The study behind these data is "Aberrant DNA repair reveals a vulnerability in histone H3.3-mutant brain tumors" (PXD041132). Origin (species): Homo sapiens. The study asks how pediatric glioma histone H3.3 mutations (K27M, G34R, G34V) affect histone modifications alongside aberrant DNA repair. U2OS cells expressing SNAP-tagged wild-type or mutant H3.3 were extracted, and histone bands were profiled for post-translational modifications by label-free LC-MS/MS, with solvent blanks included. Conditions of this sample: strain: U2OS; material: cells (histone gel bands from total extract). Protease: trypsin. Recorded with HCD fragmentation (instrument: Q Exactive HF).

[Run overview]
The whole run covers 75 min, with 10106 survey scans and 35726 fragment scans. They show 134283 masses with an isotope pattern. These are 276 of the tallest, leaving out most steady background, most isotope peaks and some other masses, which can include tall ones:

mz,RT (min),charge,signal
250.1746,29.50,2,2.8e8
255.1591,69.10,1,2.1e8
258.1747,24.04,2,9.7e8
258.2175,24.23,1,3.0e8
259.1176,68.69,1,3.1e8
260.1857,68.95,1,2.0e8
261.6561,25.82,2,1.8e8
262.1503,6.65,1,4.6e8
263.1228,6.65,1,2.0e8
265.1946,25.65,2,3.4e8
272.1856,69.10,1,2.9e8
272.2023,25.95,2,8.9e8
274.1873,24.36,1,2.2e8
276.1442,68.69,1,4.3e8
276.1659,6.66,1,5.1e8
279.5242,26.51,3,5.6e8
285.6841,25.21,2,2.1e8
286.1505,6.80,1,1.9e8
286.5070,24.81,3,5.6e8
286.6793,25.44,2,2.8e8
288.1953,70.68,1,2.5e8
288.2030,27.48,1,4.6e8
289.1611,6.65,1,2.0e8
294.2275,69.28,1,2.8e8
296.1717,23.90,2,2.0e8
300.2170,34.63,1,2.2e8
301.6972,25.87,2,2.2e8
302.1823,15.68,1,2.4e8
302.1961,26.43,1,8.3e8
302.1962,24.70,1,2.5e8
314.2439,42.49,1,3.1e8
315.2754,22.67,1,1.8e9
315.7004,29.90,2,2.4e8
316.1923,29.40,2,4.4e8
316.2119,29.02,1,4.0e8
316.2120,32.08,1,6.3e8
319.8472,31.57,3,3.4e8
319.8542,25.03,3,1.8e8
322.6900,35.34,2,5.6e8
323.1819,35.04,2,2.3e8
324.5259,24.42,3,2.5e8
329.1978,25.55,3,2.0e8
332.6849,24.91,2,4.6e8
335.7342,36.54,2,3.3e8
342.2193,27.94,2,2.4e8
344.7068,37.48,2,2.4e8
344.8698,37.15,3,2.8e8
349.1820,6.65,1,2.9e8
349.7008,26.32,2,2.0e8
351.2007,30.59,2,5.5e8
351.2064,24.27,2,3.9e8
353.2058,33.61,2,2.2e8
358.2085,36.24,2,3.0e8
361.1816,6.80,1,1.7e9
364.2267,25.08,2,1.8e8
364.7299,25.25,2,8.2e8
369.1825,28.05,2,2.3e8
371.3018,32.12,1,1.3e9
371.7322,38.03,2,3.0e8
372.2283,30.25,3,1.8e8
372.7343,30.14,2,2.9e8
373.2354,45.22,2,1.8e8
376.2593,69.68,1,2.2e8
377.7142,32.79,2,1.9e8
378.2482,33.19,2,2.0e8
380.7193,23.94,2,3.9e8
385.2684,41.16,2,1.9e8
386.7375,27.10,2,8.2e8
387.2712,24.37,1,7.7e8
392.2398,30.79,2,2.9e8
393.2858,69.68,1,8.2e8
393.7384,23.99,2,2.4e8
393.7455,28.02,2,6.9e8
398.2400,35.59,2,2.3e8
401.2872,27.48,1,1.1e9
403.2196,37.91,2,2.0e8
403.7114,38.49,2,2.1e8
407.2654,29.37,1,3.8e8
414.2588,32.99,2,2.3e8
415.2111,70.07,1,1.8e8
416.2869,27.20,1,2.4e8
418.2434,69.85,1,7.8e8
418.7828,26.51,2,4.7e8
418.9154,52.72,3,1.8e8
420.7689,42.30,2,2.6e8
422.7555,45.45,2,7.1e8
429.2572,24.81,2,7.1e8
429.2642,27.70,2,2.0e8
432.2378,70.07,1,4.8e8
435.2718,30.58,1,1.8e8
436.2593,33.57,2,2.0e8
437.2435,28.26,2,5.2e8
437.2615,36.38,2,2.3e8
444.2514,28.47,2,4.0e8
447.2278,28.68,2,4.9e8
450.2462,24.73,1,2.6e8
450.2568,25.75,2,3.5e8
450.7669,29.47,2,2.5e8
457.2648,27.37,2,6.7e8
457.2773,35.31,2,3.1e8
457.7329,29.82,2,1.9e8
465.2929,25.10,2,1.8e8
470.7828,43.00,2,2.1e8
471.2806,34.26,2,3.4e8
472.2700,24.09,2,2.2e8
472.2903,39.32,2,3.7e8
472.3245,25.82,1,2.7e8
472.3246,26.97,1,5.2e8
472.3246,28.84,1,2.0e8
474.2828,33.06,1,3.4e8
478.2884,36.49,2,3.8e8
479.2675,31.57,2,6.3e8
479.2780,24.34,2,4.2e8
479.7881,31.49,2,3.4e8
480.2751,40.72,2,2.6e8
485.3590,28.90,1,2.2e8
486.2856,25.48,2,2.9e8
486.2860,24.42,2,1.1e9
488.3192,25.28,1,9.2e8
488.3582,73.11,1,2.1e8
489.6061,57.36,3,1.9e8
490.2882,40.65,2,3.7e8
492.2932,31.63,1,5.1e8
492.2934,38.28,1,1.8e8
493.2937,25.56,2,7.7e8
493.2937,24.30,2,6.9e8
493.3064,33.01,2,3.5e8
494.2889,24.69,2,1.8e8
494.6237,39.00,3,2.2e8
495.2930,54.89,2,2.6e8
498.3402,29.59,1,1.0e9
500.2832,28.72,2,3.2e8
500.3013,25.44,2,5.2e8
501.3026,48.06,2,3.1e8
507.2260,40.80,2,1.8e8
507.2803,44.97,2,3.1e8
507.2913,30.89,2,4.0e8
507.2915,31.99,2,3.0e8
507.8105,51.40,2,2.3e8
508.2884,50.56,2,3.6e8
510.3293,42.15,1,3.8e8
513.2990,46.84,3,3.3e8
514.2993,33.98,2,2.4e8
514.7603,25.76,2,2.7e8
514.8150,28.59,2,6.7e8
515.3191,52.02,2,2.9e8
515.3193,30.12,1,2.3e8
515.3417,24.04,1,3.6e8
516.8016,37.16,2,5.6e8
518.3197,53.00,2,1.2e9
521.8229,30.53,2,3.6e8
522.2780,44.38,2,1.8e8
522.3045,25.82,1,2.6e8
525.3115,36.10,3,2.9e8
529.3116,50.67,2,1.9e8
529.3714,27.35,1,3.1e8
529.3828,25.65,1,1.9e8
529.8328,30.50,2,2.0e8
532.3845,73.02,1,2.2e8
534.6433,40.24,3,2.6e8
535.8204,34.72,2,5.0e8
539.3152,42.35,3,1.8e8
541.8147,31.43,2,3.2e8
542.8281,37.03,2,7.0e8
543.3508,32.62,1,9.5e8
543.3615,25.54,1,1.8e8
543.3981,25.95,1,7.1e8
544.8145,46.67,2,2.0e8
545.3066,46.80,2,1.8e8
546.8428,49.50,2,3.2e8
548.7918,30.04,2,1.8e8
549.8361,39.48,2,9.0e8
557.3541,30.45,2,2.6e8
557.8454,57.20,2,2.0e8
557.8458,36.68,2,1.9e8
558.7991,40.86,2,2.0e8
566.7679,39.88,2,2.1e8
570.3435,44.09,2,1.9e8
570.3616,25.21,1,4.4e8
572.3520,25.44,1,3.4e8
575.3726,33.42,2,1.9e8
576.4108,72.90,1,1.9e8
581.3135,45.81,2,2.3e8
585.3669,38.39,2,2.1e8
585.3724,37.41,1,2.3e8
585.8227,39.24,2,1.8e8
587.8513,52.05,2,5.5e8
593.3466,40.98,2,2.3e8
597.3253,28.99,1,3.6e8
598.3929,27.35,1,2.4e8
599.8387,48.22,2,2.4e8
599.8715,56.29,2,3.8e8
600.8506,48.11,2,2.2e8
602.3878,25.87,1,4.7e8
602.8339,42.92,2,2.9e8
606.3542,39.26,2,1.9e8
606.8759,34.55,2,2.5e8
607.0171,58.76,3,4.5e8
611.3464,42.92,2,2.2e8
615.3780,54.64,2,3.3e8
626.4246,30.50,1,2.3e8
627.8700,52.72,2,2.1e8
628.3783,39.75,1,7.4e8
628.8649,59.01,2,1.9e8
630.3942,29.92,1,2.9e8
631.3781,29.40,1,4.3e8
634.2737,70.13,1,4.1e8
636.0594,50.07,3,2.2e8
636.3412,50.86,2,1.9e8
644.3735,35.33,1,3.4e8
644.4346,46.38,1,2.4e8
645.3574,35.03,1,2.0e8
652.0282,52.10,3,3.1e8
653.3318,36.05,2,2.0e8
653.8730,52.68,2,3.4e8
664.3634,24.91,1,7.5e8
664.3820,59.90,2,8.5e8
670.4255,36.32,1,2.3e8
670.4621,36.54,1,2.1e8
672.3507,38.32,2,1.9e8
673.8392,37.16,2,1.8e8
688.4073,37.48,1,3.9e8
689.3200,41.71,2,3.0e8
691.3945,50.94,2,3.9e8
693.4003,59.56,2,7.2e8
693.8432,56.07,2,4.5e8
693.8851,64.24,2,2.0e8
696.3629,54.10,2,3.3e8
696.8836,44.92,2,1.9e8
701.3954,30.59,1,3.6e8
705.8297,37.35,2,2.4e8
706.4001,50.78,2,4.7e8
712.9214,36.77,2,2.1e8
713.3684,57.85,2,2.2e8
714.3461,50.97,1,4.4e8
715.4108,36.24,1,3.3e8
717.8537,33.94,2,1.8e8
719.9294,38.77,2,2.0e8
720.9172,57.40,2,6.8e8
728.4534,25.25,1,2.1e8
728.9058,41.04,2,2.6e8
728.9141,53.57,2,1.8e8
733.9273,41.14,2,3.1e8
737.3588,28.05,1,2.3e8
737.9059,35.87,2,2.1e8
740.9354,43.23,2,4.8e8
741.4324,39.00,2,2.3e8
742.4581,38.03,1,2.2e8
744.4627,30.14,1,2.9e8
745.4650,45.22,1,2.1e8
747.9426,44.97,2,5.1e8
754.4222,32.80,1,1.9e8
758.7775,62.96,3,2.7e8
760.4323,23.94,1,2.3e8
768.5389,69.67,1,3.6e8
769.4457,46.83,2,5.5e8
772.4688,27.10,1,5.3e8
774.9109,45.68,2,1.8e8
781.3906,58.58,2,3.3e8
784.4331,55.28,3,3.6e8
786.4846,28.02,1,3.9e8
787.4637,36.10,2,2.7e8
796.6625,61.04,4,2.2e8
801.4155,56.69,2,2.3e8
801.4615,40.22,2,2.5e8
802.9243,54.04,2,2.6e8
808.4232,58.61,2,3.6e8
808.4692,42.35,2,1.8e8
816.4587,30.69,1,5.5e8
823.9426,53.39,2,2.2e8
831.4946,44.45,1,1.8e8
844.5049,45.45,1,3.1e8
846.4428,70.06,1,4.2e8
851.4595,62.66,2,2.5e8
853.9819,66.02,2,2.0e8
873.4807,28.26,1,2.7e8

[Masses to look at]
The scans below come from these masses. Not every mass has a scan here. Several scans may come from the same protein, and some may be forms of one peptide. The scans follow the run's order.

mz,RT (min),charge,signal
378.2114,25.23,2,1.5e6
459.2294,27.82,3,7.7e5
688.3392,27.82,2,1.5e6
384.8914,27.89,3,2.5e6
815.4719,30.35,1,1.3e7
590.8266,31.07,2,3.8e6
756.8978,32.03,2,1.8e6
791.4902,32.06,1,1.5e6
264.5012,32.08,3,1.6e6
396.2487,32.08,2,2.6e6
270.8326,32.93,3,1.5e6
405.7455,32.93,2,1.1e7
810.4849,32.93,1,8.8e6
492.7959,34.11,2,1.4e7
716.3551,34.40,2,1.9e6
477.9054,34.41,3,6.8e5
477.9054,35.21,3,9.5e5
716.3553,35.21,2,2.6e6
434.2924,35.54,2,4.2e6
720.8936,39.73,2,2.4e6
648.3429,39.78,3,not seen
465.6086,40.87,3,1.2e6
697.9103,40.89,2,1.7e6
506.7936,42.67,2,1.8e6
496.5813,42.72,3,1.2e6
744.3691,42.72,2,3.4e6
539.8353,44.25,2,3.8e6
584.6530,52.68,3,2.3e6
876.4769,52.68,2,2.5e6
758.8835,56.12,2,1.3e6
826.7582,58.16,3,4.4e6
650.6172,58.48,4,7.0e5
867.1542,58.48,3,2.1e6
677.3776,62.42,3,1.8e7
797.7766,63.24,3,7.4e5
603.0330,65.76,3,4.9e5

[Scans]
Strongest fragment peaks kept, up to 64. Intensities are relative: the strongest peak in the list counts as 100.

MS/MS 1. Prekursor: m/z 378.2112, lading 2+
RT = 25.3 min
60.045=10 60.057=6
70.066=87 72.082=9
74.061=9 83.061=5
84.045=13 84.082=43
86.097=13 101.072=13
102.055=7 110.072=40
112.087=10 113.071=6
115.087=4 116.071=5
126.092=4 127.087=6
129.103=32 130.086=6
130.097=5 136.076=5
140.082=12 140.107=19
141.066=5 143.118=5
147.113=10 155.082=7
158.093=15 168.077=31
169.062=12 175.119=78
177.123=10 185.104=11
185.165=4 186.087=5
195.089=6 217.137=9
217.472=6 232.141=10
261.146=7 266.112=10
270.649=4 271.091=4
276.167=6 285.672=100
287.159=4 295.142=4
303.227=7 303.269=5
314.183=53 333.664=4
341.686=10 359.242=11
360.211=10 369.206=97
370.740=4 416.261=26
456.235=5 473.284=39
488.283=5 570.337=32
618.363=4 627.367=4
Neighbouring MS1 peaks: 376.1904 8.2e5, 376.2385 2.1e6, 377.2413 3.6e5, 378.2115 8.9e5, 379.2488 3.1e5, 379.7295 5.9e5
Candidates, best first:
1. QGPGGK[Propionyl]R - 90%
Interpreted peaks:
70.066	Imm-P
84.045	Imm-Q-NH3
101.072	a1
112.087	Imm-R-NH3
127.087	internal-GP-CO
155.082	internal-GP
158.093	a2
168.077	b2-H2O
169.062	b2-NH3
175.119	y1
186.087	b2
266.112	b3-NH3
285.672	y5(2+)
314.183	y6(2+)
359.242	y2
369.206	p-H2O(2+)
416.261	y3
473.284	y4
570.337	y5

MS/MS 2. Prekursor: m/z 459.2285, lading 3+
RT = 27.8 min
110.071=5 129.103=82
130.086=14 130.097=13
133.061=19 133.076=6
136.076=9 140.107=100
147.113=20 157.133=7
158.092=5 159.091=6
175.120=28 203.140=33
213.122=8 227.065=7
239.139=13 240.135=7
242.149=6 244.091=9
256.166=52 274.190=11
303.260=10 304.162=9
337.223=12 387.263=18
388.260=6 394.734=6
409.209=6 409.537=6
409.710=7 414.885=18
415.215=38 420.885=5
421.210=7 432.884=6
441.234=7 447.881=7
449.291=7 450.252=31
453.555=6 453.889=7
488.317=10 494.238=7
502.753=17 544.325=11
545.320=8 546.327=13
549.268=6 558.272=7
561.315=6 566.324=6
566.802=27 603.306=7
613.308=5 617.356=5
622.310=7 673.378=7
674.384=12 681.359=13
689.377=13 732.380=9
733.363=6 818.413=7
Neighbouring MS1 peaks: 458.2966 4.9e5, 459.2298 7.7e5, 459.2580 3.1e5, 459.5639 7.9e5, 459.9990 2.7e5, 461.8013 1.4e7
Candidates, best first:
1. DQKWHDKQYK - 99%
Interpreted peaks:
110.071	Imm-H
129.103	y1-H2O
130.086	y1-NH3
136.076	Imm-Y
147.113	y1
159.091	Imm-W
227.065	b2-NH3
244.091	b2
409.710	y6(2+)
421.210	y3-NH3
453.555	p-NH3(3+)
453.889	p-NH3(3+) iso1
494.238	y7-NH3(2+)
502.753	y7(2+)
558.272	b4
566.324	y4
566.802	y8(2+)
622.310	y9-NH3(2+)
681.359	y5
818.413	y6

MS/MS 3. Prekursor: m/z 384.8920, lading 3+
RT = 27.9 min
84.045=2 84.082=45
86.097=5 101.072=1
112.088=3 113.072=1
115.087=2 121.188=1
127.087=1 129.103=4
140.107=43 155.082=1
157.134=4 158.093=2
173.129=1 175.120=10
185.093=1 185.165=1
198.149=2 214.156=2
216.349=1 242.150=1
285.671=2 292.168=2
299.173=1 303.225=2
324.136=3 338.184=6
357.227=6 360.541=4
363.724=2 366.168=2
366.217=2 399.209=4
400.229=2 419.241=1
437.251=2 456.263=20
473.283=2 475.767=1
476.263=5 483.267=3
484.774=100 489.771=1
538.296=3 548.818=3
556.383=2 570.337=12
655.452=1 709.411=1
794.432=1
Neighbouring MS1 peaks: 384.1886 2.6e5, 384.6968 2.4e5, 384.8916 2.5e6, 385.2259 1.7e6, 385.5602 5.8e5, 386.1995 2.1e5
Candidates, best first:
1. K[Propionyl]GGQRPGGK[Propionyl]R - 80%
2. [Propionyl]-KGGQRPGGK[Propionyl]R - 5%
Positional isomers that this scan does not fully resolve.
Interpreted peaks (best match):
84.045	Imm-Q-NH3
101.072	Imm-Q
112.088	Imm-R-NH3
127.087	internal-PG-CO
155.082	internal-PG
157.134	a1
158.093	y1-NH3
175.120	y1
214.156	a2
242.150	b2
285.671	y5(2+)
292.168	b5(2+)
299.173	b3
363.724	y6(2+)
399.209	internal-GGQR
419.241	y7-NH3(2+)
456.263	y8(2+)
473.283	y4
476.263	y9-NH3(2+)
484.774	y9(2+)
489.771	b9(2+)
570.337	y5
709.411	y6-NH3
794.432	b8

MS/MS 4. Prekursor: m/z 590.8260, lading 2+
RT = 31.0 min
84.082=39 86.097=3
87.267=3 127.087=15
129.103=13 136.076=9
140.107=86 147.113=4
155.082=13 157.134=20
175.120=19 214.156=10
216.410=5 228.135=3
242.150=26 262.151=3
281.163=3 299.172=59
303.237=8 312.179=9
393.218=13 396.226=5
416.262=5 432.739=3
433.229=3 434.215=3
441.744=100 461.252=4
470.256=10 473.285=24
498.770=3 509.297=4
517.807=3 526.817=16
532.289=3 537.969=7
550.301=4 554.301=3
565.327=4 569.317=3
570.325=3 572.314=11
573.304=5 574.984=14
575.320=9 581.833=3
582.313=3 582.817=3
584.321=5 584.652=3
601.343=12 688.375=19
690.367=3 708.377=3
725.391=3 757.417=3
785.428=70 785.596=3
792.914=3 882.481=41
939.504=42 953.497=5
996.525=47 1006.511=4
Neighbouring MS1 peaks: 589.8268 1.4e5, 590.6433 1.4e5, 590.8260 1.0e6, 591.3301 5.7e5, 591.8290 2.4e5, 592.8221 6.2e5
Candidates, best first:
1. K[Propionyl]GGPPSQGGK[Propionyl]R - 85%
Interpreted peaks:
127.087	internal-GP-CO
155.082	internal-GP
157.134	a1
175.120	y1
214.156	a2
242.150	b2
281.163	b3-H2O
299.172	b3
393.218	y7(2+)
396.226	b4
416.262	y3
432.739	y8-H2O(2+)
433.229	y8-NH3(2+)
441.744	y8(2+)
461.252	y9-H2O(2+)
470.256	y9(2+)
473.285	y4
498.770	y10(2+)
582.313	p-NH3(2+)
582.817	p-NH3(2+) iso1
584.321	y5-NH3
601.343	y5
688.375	y6
785.428	y7
882.481	y8
939.504	y9
996.525	y10

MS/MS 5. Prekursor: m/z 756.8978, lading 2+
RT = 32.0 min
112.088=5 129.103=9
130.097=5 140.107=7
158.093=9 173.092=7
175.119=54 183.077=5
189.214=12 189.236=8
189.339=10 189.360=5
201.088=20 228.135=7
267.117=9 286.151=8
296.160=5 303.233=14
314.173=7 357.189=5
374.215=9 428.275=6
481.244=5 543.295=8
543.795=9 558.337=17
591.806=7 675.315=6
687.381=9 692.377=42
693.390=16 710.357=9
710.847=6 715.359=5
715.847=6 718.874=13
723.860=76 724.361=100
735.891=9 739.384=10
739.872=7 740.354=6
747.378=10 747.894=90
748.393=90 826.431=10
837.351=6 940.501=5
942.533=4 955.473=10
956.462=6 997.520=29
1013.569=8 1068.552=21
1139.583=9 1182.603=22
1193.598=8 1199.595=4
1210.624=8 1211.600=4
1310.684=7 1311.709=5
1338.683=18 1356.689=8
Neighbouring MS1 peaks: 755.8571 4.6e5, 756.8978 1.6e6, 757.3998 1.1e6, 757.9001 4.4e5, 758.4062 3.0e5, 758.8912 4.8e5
Candidates, best first:
1. EALNAGNREK[Propionyl]AQR - 90%
Interpreted peaks:
112.088	Imm-R-NH3
158.093	y1-NH3
173.092	a2
175.119	y1
183.077	b2-H2O
201.088	b2
228.135	internal-LN
286.151	y2-NH3
296.160	b3-H2O
314.173	b3
357.189	y3-NH3
374.215	y3
481.244	b5-H2O
543.295	y9(2+)
543.795	y9(2+) iso1
558.337	y4
591.806	y10-NH3(2+)
687.381	y5
692.377	y12(2+)
747.894	p-H2O(2+)
748.393	p-NH3(2+)
940.501	y7-NH3
955.473	b9
997.520	y8-NH3
1068.552	y9-NH3
1139.583	b10
1182.603	y10-NH3
1193.598	b11-NH3
1210.624	b11
1310.684	a12
1338.683	b12

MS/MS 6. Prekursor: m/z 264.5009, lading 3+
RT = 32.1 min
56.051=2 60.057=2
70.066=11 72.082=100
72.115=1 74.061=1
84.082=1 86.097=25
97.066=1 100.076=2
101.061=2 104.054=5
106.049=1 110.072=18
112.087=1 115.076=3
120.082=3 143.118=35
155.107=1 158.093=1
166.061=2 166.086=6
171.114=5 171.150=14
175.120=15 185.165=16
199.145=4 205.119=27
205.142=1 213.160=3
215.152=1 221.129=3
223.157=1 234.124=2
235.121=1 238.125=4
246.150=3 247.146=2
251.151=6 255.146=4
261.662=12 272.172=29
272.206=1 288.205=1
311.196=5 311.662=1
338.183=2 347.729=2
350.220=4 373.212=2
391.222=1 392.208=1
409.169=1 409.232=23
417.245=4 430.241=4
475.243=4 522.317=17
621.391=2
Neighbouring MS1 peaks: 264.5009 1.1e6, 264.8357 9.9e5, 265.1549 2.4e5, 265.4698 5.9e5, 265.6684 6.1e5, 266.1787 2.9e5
Candidates, best first:
1. AVVLHPR - 99%
Interpreted peaks:
70.066	Imm-P
72.082	Imm-V
86.097	Imm-L/I
110.072	Imm-H
112.087	Imm-R-NH3
143.118	a2
158.093	y1-NH3
171.114	b2
171.150	internal-VV-CO
175.120	y1
185.165	internal-VL-CO
199.145	internal-VV
205.119	y3(2+)
213.160	internal-VL
223.157	internal-LH-CO
235.121	internal-HP
251.151	internal-LH
255.146	y2-NH3
261.662	y4(2+)
272.172	y2
311.196	y5(2+)
350.220	internal-VLH
391.222	y3-H2O
392.208	y3-NH3
409.232	y3
522.317	y4

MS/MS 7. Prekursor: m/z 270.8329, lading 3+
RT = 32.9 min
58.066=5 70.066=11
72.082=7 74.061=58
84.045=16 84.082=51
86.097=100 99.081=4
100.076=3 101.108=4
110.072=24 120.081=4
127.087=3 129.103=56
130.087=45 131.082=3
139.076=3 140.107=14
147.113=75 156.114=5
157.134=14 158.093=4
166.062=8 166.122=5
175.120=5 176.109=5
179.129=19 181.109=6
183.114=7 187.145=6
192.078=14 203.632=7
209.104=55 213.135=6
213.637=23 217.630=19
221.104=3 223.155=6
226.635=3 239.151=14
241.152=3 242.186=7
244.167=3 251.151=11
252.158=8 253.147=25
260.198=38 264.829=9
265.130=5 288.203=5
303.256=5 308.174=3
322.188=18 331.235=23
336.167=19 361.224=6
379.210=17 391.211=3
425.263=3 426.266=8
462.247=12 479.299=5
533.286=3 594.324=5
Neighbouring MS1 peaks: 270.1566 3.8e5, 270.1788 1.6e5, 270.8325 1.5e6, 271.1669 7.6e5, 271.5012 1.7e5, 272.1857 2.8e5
Candidates, best first:
1. AHLGTALK - 95%
Interpreted peaks:
74.061	y1(2+)
84.082	Imm-K-NH3
86.097	Imm-L/I
101.108	Imm-K
110.072	Imm-H
129.103	y1-H2O
130.087	y1-NH3
147.113	y1
166.122	y3(2+)
181.109	a2
209.104	b2
223.155	internal-HL-CO
242.186	y2-H2O
251.151	internal-HL
260.198	y2
264.829	p-H2O(3+)
308.174	internal-HLG
322.188	b3
331.235	y3
361.224	y7-H2O(2+)
379.210	b4
462.247	b5-H2O
533.286	b6-H2O

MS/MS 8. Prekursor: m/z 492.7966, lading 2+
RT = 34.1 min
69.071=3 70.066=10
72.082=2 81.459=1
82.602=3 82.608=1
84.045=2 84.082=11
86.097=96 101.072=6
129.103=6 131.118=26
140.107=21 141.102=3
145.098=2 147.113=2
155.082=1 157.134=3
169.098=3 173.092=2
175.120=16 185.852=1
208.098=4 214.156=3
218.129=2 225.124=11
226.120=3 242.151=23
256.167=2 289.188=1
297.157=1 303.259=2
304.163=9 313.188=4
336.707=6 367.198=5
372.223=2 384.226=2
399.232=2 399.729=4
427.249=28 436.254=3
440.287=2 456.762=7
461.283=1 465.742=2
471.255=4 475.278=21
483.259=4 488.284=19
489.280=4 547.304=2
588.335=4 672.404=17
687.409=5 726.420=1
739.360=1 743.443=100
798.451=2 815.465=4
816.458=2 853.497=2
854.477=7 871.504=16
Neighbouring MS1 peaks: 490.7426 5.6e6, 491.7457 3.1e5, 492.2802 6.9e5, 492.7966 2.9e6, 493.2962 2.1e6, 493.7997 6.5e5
Candidates, best first:
1. IQAK[Propionyl]K[Propionyl]ER - 90%
Interpreted peaks:
84.045	Imm-E-H2O
86.097	Imm-L/I
101.072	Imm-Q
175.120	y1
214.156	a2
225.124	b2-NH3
242.151	b2
256.167	internal-AK[Propionyl]
304.163	y2
313.188	b3
336.707	y4(2+)
372.223	y5(2+)
384.226	internal-QAK[Propionyl]
427.249	y6-H2O(2+)
436.254	y6(2+)
440.287	internal-AK[Propionyl]K[Propionyl]
471.255	y3-NH3
488.284	y3
672.404	y4
726.420	y5-NH3
743.443	y5
853.497	y6-H2O
854.477	y6-NH3
871.504	y6

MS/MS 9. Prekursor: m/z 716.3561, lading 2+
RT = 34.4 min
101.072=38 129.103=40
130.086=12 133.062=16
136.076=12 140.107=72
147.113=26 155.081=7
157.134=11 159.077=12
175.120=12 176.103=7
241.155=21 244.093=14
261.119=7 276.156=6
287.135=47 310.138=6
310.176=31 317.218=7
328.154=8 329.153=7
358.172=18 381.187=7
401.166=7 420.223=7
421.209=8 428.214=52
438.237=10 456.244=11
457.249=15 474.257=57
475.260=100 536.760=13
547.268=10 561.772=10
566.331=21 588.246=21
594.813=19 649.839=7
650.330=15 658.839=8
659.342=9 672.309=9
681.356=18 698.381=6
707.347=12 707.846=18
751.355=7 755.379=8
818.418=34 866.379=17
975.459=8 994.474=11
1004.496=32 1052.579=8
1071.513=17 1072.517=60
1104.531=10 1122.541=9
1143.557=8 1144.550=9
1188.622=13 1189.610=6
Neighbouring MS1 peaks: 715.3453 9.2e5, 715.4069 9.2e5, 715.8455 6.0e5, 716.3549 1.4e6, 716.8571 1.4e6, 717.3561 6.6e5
Compared with scan 2, this peptide measures about 56.03 Da heavier. The peaks in common include scan 2's b2, y1, y4, y5 and y6. Moved by the same mass, divided by the ion's charge: that scan's y8(2+) to 594.813.
Candidates, best first:
1. DQK[Propionyl]WHDKQYK - 90%
Interpreted peaks:
101.072	Imm-Q
129.103	y1-H2O
130.086	y1-NH3
136.076	Imm-Y
147.113	y1
244.093	b2
310.176	y2
381.187	internal-HDK
420.223	y3-H2O
421.209	y3-NH3
428.214	b3
438.237	y3
561.772	b8(2+)
566.331	y4
594.813	y8(2+)
649.839	y9-H2O(2+)
650.330	y9-NH3(2+)
658.839	y9(2+)
659.342	y9(2+) iso1
681.356	y5
707.347	p-H2O(2+)
707.846	p-NH3(2+)
751.355	b5
818.418	y6
866.379	b6
994.474	b7
1004.496	y7
1104.531	b8-H2O
1122.541	b8
1188.622	y8

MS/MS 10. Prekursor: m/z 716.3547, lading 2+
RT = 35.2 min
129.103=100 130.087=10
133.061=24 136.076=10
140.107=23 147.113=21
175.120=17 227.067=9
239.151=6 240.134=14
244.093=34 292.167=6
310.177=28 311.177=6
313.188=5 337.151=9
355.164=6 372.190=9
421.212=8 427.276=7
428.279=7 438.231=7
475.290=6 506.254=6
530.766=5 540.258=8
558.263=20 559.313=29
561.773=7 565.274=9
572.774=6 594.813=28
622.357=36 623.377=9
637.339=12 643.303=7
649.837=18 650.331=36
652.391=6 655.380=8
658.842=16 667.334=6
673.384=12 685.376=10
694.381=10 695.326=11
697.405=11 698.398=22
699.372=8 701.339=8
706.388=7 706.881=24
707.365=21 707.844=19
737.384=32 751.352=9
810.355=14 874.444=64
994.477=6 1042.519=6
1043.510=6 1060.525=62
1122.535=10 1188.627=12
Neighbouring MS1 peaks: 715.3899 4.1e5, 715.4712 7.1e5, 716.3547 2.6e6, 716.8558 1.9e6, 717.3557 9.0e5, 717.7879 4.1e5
The same precursor as scan 9. A modification may sit on another residue here, which would move the fragments between the two sites. Recurring here: that scan's b8, b8(2+), y1, y2, y3, y8, y8(2+) and y9(2+).
Candidates, best first:
1. DQKWHDK[Propionyl]QYK - 90%
Interpreted peaks:
129.103	y1-H2O
130.087	y1-NH3
136.076	Imm-Y
147.113	y1
227.067	b2-NH3
244.093	b2
292.167	y2-H2O
310.177	y2
313.188	internal-K[Propionyl]Q
355.164	b3-NH3
372.190	b3
421.212	y3-NH3
438.231	y3
530.766	y7(2+)
540.258	b4-H2O
558.263	b4
561.773	b8(2+)
565.274	internal-HDK[Propionyl]Q
594.813	y8(2+)
622.357	y4
643.303	b9(2+)
649.837	y9-H2O(2+)
650.331	y9-NH3(2+)
658.842	y9(2+)
667.334	a5
695.326	b5
707.844	p-NH3(2+)
737.384	y5
810.355	b6
874.444	y6
994.477	b7
1042.519	y7-H2O
1060.525	y7
1122.535	b8
1188.627	y8

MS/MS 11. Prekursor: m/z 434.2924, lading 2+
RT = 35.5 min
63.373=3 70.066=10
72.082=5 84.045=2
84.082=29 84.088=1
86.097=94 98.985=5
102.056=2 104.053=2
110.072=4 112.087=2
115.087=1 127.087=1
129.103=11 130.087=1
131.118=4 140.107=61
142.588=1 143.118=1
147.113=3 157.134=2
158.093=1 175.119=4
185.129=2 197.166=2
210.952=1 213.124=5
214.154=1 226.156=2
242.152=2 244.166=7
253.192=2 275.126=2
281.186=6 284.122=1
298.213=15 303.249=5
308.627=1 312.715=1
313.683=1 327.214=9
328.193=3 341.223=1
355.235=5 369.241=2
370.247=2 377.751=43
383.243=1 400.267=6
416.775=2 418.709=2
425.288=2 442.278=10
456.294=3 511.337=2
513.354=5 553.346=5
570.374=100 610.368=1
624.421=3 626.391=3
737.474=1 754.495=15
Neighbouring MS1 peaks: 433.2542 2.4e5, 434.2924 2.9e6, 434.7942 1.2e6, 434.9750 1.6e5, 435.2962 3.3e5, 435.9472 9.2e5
Candidates, best first:
1. LK[Propionyl]GIRPK - 90%
Interpreted peaks:
70.066	Imm-P
84.082	Imm-K-NH3
86.097	Imm-L/I
112.087	Imm-R-NH3
129.103	y1-H2O
130.087	y1-NH3
147.113	y1
214.154	internal-K[Propionyl]G-CO
226.156	y2-H2O
242.152	internal-K[Propionyl]G
244.166	y2
281.186	b2-NH3
298.213	b2
312.715	b5(2+)
327.214	internal-GIR
355.235	b3
369.241	y6-NH3(2+)
377.751	y6(2+)
383.243	y3-NH3
400.267	y3
425.288	p-H2O(2+)
511.337	internal-K[Propionyl]GIR
513.354	y4
553.346	y5-NH3
570.374	y5
624.421	b5
737.474	y6-NH3
754.495	y6

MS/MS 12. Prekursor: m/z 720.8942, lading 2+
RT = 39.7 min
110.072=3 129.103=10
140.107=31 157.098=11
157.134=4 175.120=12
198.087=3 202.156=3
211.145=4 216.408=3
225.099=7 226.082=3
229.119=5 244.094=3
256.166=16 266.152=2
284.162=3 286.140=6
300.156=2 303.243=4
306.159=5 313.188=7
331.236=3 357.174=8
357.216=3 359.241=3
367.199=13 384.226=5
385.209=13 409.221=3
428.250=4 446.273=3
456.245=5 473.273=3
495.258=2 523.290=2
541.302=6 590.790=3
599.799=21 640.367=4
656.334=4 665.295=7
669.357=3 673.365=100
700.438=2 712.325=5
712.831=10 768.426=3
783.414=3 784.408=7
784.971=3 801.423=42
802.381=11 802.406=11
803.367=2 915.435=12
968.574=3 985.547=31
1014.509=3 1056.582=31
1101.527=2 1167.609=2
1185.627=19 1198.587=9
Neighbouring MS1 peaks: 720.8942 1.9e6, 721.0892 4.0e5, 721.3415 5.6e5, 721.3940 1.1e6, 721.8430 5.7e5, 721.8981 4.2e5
Candidates, best first:
1. VGVEAK[Lactyl]QPNSAIR - 75%
Interpreted peaks:
129.103	a2
157.098	b2
175.120	y1
256.166	b3
286.140	internal-GVE
300.156	internal-VEA
357.216	a4
359.241	y3
367.199	b4-H2O
385.209	b4
428.250	a5
446.273	y4
456.245	b5
985.547	y8
1056.582	y9
1167.609	y10-H2O
1185.627	y10

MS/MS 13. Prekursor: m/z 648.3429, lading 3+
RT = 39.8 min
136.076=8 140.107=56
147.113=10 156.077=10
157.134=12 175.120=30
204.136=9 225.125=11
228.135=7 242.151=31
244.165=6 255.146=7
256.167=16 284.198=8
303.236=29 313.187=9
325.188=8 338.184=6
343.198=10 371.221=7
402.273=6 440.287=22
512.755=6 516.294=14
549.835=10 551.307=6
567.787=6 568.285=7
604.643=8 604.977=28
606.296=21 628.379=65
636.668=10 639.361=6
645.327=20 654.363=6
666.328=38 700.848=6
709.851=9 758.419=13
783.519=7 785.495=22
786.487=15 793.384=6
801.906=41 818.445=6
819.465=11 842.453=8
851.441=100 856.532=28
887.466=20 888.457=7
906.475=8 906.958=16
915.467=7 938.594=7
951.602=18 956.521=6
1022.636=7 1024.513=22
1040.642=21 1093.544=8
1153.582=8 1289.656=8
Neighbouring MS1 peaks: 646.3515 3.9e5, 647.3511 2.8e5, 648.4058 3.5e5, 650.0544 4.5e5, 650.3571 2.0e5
Candidates, best first:
1. LQVK[Propionyl]EHQHEEIQNVR - 90%
Interpreted peaks:
175.120	y1
225.125	b2-NH3
242.151	b2
512.755	y8(2+)
516.294	y4
567.787	y9-H2O(2+)
568.285	y9-NH3(2+)
645.327	y10(2+)
700.848	y11-H2O(2+)
709.851	y11(2+)
758.419	y6
793.384	y12-NH3(2+)
801.906	y12(2+)
851.441	y13(2+)
887.466	y7
906.475	y14-H2O(2+)
906.958	y14-NH3(2+)
915.467	y14(2+)
1024.513	y8
1289.656	y10

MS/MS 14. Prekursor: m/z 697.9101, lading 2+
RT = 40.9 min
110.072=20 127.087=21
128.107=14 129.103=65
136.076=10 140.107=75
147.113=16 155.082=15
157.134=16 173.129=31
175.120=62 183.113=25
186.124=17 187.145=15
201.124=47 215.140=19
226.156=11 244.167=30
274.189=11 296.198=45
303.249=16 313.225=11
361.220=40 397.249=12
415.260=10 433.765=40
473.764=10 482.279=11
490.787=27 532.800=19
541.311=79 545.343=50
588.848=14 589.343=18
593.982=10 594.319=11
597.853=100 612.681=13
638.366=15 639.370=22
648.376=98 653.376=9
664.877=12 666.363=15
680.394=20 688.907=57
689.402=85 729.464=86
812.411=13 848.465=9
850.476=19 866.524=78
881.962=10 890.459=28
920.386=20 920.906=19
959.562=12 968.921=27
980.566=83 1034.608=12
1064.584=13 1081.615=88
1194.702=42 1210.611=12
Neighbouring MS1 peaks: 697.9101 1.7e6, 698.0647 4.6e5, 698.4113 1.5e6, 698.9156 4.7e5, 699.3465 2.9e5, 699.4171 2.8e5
Candidates, best first:
1. VTLTNHK[Propionyl]K[Propionyl]SVR - 90%
Interpreted peaks:
110.072	Imm-H
173.129	a2
175.120	y1
183.113	b2-H2O
187.145	internal-TL-CO
201.124	b2
215.140	internal-TL
274.189	y2
296.198	b3-H2O
361.220	y3
397.249	b4-H2O
415.260	b4
433.765	y6(2+)
482.279	y7-NH3(2+)
490.787	y7(2+)
532.800	y8-NH3(2+)
541.311	y8(2+)
545.343	y4
588.848	y9-H2O(2+)
589.343	y9-NH3(2+)
597.853	y9(2+)
638.366	a6
639.370	y10-H2O(2+)
648.376	y10(2+)
666.363	b6
688.907	p-H2O(2+)
689.402	p-NH3(2+)
729.464	y5
850.476	b7
866.524	y6
980.566	y7
1034.608	b8
1064.584	y8-NH3
1081.615	y8
1194.702	y9

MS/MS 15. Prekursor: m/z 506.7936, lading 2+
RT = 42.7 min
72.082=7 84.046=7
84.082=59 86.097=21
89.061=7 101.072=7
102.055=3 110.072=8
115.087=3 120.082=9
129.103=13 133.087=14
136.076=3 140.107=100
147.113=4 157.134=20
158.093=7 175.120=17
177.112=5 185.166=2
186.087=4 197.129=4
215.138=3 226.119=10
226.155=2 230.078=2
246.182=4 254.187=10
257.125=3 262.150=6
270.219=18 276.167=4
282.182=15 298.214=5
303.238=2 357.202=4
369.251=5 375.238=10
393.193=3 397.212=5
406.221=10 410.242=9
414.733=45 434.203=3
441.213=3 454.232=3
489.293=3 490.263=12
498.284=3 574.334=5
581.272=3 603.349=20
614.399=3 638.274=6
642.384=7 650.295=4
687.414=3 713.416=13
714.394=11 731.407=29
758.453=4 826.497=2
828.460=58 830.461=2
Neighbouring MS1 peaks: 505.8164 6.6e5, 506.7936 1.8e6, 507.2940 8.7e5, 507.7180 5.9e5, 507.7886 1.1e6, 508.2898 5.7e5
Candidates, best first:
1. K[Propionyl]PQLDVTR - 85%
Interpreted peaks:
72.082	Imm-V
84.046	Imm-Q-NH3
86.097	Imm-L/I
101.072	Imm-Q
157.134	a1
158.093	y1-NH3
175.120	y1
226.119	internal-PQ
254.187	a2
276.167	y2
282.182	b2
357.202	y6-H2O(2+)
375.238	y3
406.221	y7-NH3(2+)
410.242	b3
414.733	y7(2+)
454.232	internal-PQLD
490.263	y4
498.284	p-NH3(2+)
603.349	y5
731.407	y6
828.460	y7

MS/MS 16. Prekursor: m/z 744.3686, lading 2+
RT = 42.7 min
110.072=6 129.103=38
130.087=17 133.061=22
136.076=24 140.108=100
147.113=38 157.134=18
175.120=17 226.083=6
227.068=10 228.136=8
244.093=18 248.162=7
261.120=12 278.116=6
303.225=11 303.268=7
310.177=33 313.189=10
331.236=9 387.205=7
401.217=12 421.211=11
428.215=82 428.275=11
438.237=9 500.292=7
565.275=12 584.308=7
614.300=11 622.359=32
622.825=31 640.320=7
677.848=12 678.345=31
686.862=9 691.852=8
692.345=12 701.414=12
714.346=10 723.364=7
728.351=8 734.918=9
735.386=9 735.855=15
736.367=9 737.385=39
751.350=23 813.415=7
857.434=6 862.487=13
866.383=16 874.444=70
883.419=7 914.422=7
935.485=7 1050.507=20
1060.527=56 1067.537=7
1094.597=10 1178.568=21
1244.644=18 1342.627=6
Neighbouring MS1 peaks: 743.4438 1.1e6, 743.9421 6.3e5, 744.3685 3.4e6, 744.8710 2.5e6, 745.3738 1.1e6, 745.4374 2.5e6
Against scan 9, this peptide measures about 56.03 Da heavier. The peaks in common include that scan's b2, b3, b5, b6, y1, y2 and y3. Shifted by that mass: that scan's b7 to 1050.507, b8 to 1178.568, y4 to 622.359, y5 to 737.385, y6 to 874.444.
Candidates, best first:
1. DQK[Propionyl]WHDK[Propionyl]QYK - 90%
Interpreted peaks:
110.072	Imm-H
129.103	y1-H2O
130.087	y1-NH3
136.076	Imm-Y
147.113	y1
226.083	b2-H2O
227.068	b2-NH3
244.093	b2
310.177	y2
313.189	internal-QK[Propionyl]
421.211	y3-NH3
428.215	b3
438.237	y3
565.275	internal-HDK[Propionyl]Q
614.300	b4
622.359	y4
622.825	y8(2+)
677.848	y9-H2O(2+)
678.345	y9-NH3(2+)
686.862	y9(2+)
723.364	a5
735.855	p-NH3(2+)
737.385	y5
751.350	b5
866.383	b6
874.444	y6
1050.507	b7
1060.527	y7
1178.568	b8
1244.644	y8

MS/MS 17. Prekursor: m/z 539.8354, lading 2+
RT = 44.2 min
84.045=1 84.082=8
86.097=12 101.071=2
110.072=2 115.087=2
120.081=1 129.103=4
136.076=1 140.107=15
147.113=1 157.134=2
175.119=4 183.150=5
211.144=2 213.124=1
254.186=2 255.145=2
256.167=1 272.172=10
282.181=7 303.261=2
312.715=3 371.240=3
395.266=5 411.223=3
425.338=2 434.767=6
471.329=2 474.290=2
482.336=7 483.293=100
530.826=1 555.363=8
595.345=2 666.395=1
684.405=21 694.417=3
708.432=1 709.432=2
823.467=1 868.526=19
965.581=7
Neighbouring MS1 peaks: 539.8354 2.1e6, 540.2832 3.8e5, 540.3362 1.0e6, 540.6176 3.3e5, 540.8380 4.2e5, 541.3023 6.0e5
Candidates, best first:
1. LPK[Propionyl]EK[Propionyl]VPR - 90%
Interpreted peaks:
84.045	Imm-E-H2O
86.097	Imm-L/I
175.119	y1
183.150	a2
211.144	b2
254.186	internal-PK[Propionyl]-CO
255.145	y2-NH3
272.172	y2
282.181	internal-PK[Propionyl]
371.240	y3
395.266	b3
411.223	internal-PK[Propionyl]E
434.767	y6(2+)
474.290	y7-H2O(2+)
483.293	y7(2+)
530.826	p-H2O(2+)
555.363	y4
595.345	internal-PK[Propionyl]EK[Propionyl]
666.395	y5-H2O
684.405	y5
694.417	internal-PK[Propionyl]EK[Propionyl]V
708.432	b5
868.526	y6
965.581	y7

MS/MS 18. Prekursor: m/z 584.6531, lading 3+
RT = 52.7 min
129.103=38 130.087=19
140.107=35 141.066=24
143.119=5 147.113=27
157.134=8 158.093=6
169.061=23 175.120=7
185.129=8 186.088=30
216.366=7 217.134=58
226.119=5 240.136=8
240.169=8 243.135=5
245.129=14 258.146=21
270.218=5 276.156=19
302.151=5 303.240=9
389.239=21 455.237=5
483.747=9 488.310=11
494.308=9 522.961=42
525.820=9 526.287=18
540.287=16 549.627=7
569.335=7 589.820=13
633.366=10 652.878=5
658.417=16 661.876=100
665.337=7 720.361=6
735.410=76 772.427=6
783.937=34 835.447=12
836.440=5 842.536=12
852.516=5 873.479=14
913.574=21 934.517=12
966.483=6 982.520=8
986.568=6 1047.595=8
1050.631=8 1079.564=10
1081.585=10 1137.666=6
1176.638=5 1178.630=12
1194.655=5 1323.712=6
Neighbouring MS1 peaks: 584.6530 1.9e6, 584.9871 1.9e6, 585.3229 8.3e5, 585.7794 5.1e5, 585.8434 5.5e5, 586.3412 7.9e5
Candidates, best first:
1. ANPFGGASHAK[Propionyl]GIVLEK - 90%
Interpreted peaks:
129.103	y1-H2O
130.087	y1-NH3
147.113	y1
158.093	a2
169.061	b2-NH3
186.088	b2
217.134	internal-PF-CO
243.135	internal-LE
245.129	internal-PF
258.146	y2-H2O
276.156	y2
302.151	internal-PFG
389.239	y3
488.310	y4
522.961	y15(3+)
525.820	y9(2+)
569.335	y10(2+)
633.366	y12(2+)
658.417	y6
661.876	y13(2+)
735.410	y14(2+)
783.937	y15(2+)
842.536	y7
913.574	y8
1050.631	y9
1137.666	y10

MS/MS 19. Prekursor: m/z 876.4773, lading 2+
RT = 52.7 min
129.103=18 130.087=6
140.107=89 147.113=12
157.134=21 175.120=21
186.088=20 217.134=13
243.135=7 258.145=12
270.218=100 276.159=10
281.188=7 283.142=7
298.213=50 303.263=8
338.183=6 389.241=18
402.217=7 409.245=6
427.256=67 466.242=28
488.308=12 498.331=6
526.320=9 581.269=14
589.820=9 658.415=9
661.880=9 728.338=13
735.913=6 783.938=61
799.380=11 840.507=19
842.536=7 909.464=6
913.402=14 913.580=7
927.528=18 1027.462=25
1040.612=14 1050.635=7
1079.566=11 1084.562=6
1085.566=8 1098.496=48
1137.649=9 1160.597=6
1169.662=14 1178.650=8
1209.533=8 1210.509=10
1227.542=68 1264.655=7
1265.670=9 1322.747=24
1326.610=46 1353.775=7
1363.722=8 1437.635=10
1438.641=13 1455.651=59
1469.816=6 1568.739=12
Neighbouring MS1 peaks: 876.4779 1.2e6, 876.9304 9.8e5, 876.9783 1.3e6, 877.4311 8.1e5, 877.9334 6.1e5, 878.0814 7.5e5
The same neutral mass as scan 18, at another charge and at about the same time. Shared peaks include that scan's y3, y4, y6, y7, y8, y9, y13(2+) and y15(2+).
Candidates, best first:
1. ANPFGGASHAK[Propionyl]GIVLEK - 90%
Interpreted peaks:
129.103	y1-H2O
130.087	y1-NH3
147.113	y1
186.088	b2
258.145	y2-H2O
276.159	y2
283.142	b3
389.241	y3
488.308	y4
658.415	y6
661.880	y13(2+)
783.938	y15(2+)
842.536	y7
913.580	y8
1050.635	y9
1264.655	b13
1322.747	y13
1363.722	b14
1469.816	y14

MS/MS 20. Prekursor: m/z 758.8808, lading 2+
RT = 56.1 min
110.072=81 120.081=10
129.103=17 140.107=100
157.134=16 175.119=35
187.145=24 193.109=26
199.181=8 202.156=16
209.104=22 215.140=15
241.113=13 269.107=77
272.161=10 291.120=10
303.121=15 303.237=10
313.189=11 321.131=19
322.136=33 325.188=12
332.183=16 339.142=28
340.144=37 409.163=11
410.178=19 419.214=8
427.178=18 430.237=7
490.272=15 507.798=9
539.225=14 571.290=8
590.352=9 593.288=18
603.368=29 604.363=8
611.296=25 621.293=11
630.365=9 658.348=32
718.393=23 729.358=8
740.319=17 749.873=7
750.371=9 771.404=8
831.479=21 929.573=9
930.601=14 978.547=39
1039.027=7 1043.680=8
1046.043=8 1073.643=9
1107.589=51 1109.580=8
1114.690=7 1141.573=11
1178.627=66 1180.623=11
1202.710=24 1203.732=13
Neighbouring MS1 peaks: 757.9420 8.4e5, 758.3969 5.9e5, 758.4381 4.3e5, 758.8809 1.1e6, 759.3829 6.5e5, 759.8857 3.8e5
Candidates, best first:
1. NSHAEFLDIMK[Propionyl]R - 90%
Interpreted peaks:
110.072	Imm-H
120.081	Imm-F
175.119	y1
321.131	b3-H2O
339.142	b3
410.178	b4
539.225	b5
603.368	y4
658.348	y10(2+)
718.393	y5
749.873	p-H2O(2+)
750.371	p-NH3(2+)
831.479	y6
978.547	y7
1107.589	y8
1178.627	y9

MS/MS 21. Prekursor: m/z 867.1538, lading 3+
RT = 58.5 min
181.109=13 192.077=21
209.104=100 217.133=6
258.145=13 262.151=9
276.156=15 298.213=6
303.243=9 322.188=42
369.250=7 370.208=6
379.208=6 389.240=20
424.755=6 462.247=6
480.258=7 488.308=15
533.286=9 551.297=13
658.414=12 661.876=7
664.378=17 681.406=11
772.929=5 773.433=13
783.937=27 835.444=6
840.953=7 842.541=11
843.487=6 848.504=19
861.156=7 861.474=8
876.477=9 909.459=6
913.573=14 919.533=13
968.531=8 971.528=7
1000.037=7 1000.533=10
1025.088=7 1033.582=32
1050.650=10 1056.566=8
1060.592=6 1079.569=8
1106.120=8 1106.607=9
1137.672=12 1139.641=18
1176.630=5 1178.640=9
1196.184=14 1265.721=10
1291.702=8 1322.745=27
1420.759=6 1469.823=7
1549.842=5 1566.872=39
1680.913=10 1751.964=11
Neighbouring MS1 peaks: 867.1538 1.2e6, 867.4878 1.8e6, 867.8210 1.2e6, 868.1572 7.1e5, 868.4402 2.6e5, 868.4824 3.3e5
Relative to scan 19, this peptide measures about 847.50 Da heavier. The peaks in common include scan 19's y6, y7, y8, y9, y13, y13(2+), y14 and y15(2+). Shifted by that mass: scan 19's b2 to 1033.582 (b10 here).
Candidates, best first:
1. AHLGTALK[Propionyl]ANPFGGASHAK[Propionyl]GIVLEK - 90%
Interpreted peaks:
181.109	a2
209.104	b2
258.145	y2-H2O
276.156	y2
298.213	internal-LK[Propionyl]
322.188	b3
369.250	internal-ALK[Propionyl]
370.208	internal-K[Propionyl]AN
379.208	b4
389.240	y3
424.755	b8(2+)
462.247	b5-H2O
480.258	b5
488.308	y4
533.286	b6-H2O
551.297	b6
658.414	y6
661.876	y13(2+)
664.378	b7
783.937	y15(2+)
840.953	y16(2+)
842.541	y7
848.504	b8
861.156	p-H2O(3+)
861.474	p-NH3(3+)
876.477	y17(2+)
913.573	y8
919.533	b9
968.531	y18(2+)
971.528	b19(2+)
1000.037	b20(2+)
1000.533	b20(2+) iso1
1025.088	y19(2+)
1033.582	b10
1050.650	y9
1056.566	b21(2+)
1060.592	y20(2+)
1106.120	b22(2+)
1137.672	y10
1139.641	y22(2+)
1196.184	y23(2+)
1265.721	y12
1322.745	y13
1469.823	y14
1549.842	b16
1566.872	y15
1680.913	y16
1751.964	y17

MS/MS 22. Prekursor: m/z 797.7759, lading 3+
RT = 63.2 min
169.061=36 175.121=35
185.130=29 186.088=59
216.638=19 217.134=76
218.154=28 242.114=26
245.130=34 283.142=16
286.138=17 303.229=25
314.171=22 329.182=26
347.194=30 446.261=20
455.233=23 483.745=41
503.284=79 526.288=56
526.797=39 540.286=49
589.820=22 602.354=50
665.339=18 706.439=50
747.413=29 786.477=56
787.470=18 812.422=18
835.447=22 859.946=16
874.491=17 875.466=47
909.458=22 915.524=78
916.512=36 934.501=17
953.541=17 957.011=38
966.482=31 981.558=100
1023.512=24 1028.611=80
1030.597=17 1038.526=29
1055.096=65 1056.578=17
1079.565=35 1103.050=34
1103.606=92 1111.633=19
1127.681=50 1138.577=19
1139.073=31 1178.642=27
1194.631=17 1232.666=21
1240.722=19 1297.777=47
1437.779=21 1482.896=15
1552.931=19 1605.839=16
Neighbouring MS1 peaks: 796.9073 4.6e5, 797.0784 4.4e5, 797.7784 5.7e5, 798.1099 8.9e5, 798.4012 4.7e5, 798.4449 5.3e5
Against scan 19, the neutral mass is about 639.37 Da heavier. Recurring here: that scan's b2 and b3. Shifted by that mass: scan 19's y1 to 786.477 (y7 here), y2 to 915.524 (y8 here), y3 to 1028.611 (y9 here), y4 to 1127.681 (y10 here), y6 to 1297.777 (y12 here).
Candidates, best first:
1. ANPFGGASHAK[Propionyl]GIVLEK[Propionyl]VGVEAK - 90%
Interpreted peaks:
169.061	b2-NH3
186.088	b2
217.134	internal-PF-CO
218.154	y2
245.130	internal-PF
283.142	b3
286.138	internal-GVE
314.171	internal-EK[Propionyl]
329.182	y3-H2O
347.194	y3
446.261	y4
503.284	y5
602.354	y6
786.477	y7
915.524	y8
981.558	y19(2+)
1028.611	y9
1055.096	y20(2+)
1103.606	y21(2+)
1127.681	y10
1297.777	y12
1552.931	y14
1605.839	b16

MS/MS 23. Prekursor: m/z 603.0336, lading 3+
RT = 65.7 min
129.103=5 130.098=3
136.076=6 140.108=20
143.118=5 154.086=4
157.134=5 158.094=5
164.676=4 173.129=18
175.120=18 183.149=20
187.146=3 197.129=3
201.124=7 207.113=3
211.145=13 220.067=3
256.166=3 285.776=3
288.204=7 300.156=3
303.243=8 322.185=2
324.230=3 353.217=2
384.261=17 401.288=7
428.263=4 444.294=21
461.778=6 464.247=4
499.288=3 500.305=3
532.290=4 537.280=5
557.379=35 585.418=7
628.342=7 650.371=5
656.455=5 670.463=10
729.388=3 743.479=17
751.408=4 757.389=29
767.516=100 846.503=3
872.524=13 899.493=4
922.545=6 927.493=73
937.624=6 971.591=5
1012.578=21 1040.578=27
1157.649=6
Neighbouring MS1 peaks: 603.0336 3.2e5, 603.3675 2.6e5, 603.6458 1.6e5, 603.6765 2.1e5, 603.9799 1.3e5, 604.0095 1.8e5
Candidates, best first:
1. RSK[Propionyl]AEELGLPILGVLR - 90%
Interpreted peaks:
158.094	y1-NH3
175.120	y1
183.149	internal-LP-CO
211.145	internal-LP
256.166	internal-K[Propionyl]A
288.204	y2
300.156	internal-ELG
324.230	internal-LPI
384.261	y7(2+)
428.263	b3
444.294	y4
464.247	b8(2+)
557.379	y5
628.342	b5
670.463	y6
729.388	a6
757.389	b6
767.516	y7
899.493	a8
927.493	b8
937.624	y9
1012.578	a9
1040.578	b9

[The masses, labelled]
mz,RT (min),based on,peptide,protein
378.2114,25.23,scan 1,QGPGGK[Propionyl]R,RRS1 (or a close relative)
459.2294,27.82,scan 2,DQKWHDKQYK,RPS23
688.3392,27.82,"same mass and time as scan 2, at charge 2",DQKWHDKQYK,RPS23
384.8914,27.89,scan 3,K[Propionyl]GGQRPGGK[Propionyl]R (site uncertain),RRS1
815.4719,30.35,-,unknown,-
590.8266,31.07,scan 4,K[Propionyl]GGPPSQGGK[Propionyl]R,RRS1
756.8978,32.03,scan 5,EALNAGNREK[Propionyl]AQR,DNAJB14
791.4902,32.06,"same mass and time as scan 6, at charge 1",AVVLHPR,PLRG1
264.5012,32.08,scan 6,AVVLHPR,PLRG1
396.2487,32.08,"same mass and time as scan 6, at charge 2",AVVLHPR,PLRG1
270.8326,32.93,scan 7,AHLGTALK,RPS23
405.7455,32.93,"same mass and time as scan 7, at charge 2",AHLGTALK,RPS23
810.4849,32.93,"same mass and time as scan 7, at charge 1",AHLGTALK,RPS23
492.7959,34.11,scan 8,IQAK[Propionyl]K[Propionyl]ER,RRS1 (or a close relative)
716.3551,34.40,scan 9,DQK[Propionyl]WHDKQYK,RPS23
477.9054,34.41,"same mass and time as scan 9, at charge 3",DQK[Propionyl]WHDKQYK,RPS23
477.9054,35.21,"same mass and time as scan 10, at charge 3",DQKWHDK[Propionyl]QYK,RPS23
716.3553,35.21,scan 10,DQKWHDK[Propionyl]QYK,RPS23
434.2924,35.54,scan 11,LK[Propionyl]GIRPK,RRS1
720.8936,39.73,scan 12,VGVEAK[Lactyl]QPNSAIR (uncertain),"RPS23, if the peptide is right"
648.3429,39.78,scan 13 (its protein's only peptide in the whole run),LQVK[Propionyl]EHQHEEIQNVR,ATL3 (rests on one peptide)
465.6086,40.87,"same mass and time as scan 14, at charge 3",VTLTNHK[Propionyl]K[Propionyl]SVR,PLRG1
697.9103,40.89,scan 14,VTLTNHK[Propionyl]K[Propionyl]SVR,PLRG1
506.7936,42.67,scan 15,K[Propionyl]PQLDVTR,RRS1
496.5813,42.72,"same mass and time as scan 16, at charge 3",DQK[Propionyl]WHDK[Propionyl]QYK,RPS23
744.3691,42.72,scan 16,DQK[Propionyl]WHDK[Propionyl]QYK,RPS23
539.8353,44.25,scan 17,LPK[Propionyl]EK[Propionyl]VPR,RRS1
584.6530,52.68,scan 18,ANPFGGASHAK[Propionyl]GIVLEK,RPS23
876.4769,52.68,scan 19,ANPFGGASHAK[Propionyl]GIVLEK,RPS23
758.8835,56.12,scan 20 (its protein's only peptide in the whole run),NSHAEFLDIMK[Propionyl]R,TATDN1 (rests on one peptide)
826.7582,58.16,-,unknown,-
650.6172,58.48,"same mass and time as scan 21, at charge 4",AHLGTALK[Propionyl]ANPFGGASHAK[Propionyl]GIVLEK,RPS23
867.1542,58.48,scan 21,AHLGTALK[Propionyl]ANPFGGASHAK[Propionyl]GIVLEK,RPS23
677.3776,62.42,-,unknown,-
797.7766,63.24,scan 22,ANPFGGASHAK[Propionyl]GIVLEK[Propionyl]VGVEAK,RPS23
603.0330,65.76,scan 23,RSK[Propionyl]AEELGLPILGVLR,ACAA1

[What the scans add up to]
- Scans 1, 3, 4, 8, 11, 15 and 17: 7 peptides of Ribosome biogenesis regulatory protein homolog (RRS1, Q15050). These scans cover residues 120-126, 175-181, 239-246, 279-286, 317-334 and 354-363 of its 365 residues. 2 of the peptides could also come from a close relative.
- Scans 2, 7, 9, 10, 16, 18, 19, 21 and 22: 5 peptides of Small ribosomal subunit protein uS12 (RPS23, P62266). These scans cover residues 19-28 and 30-60 of its 143 residues. Scan 12 may belong here too.
- Scans 6 and 14: 2 peptides of Pleiotropic regulator 1 (PLRG1, O43660). These scans cover residues 366-383 of its 514 residues.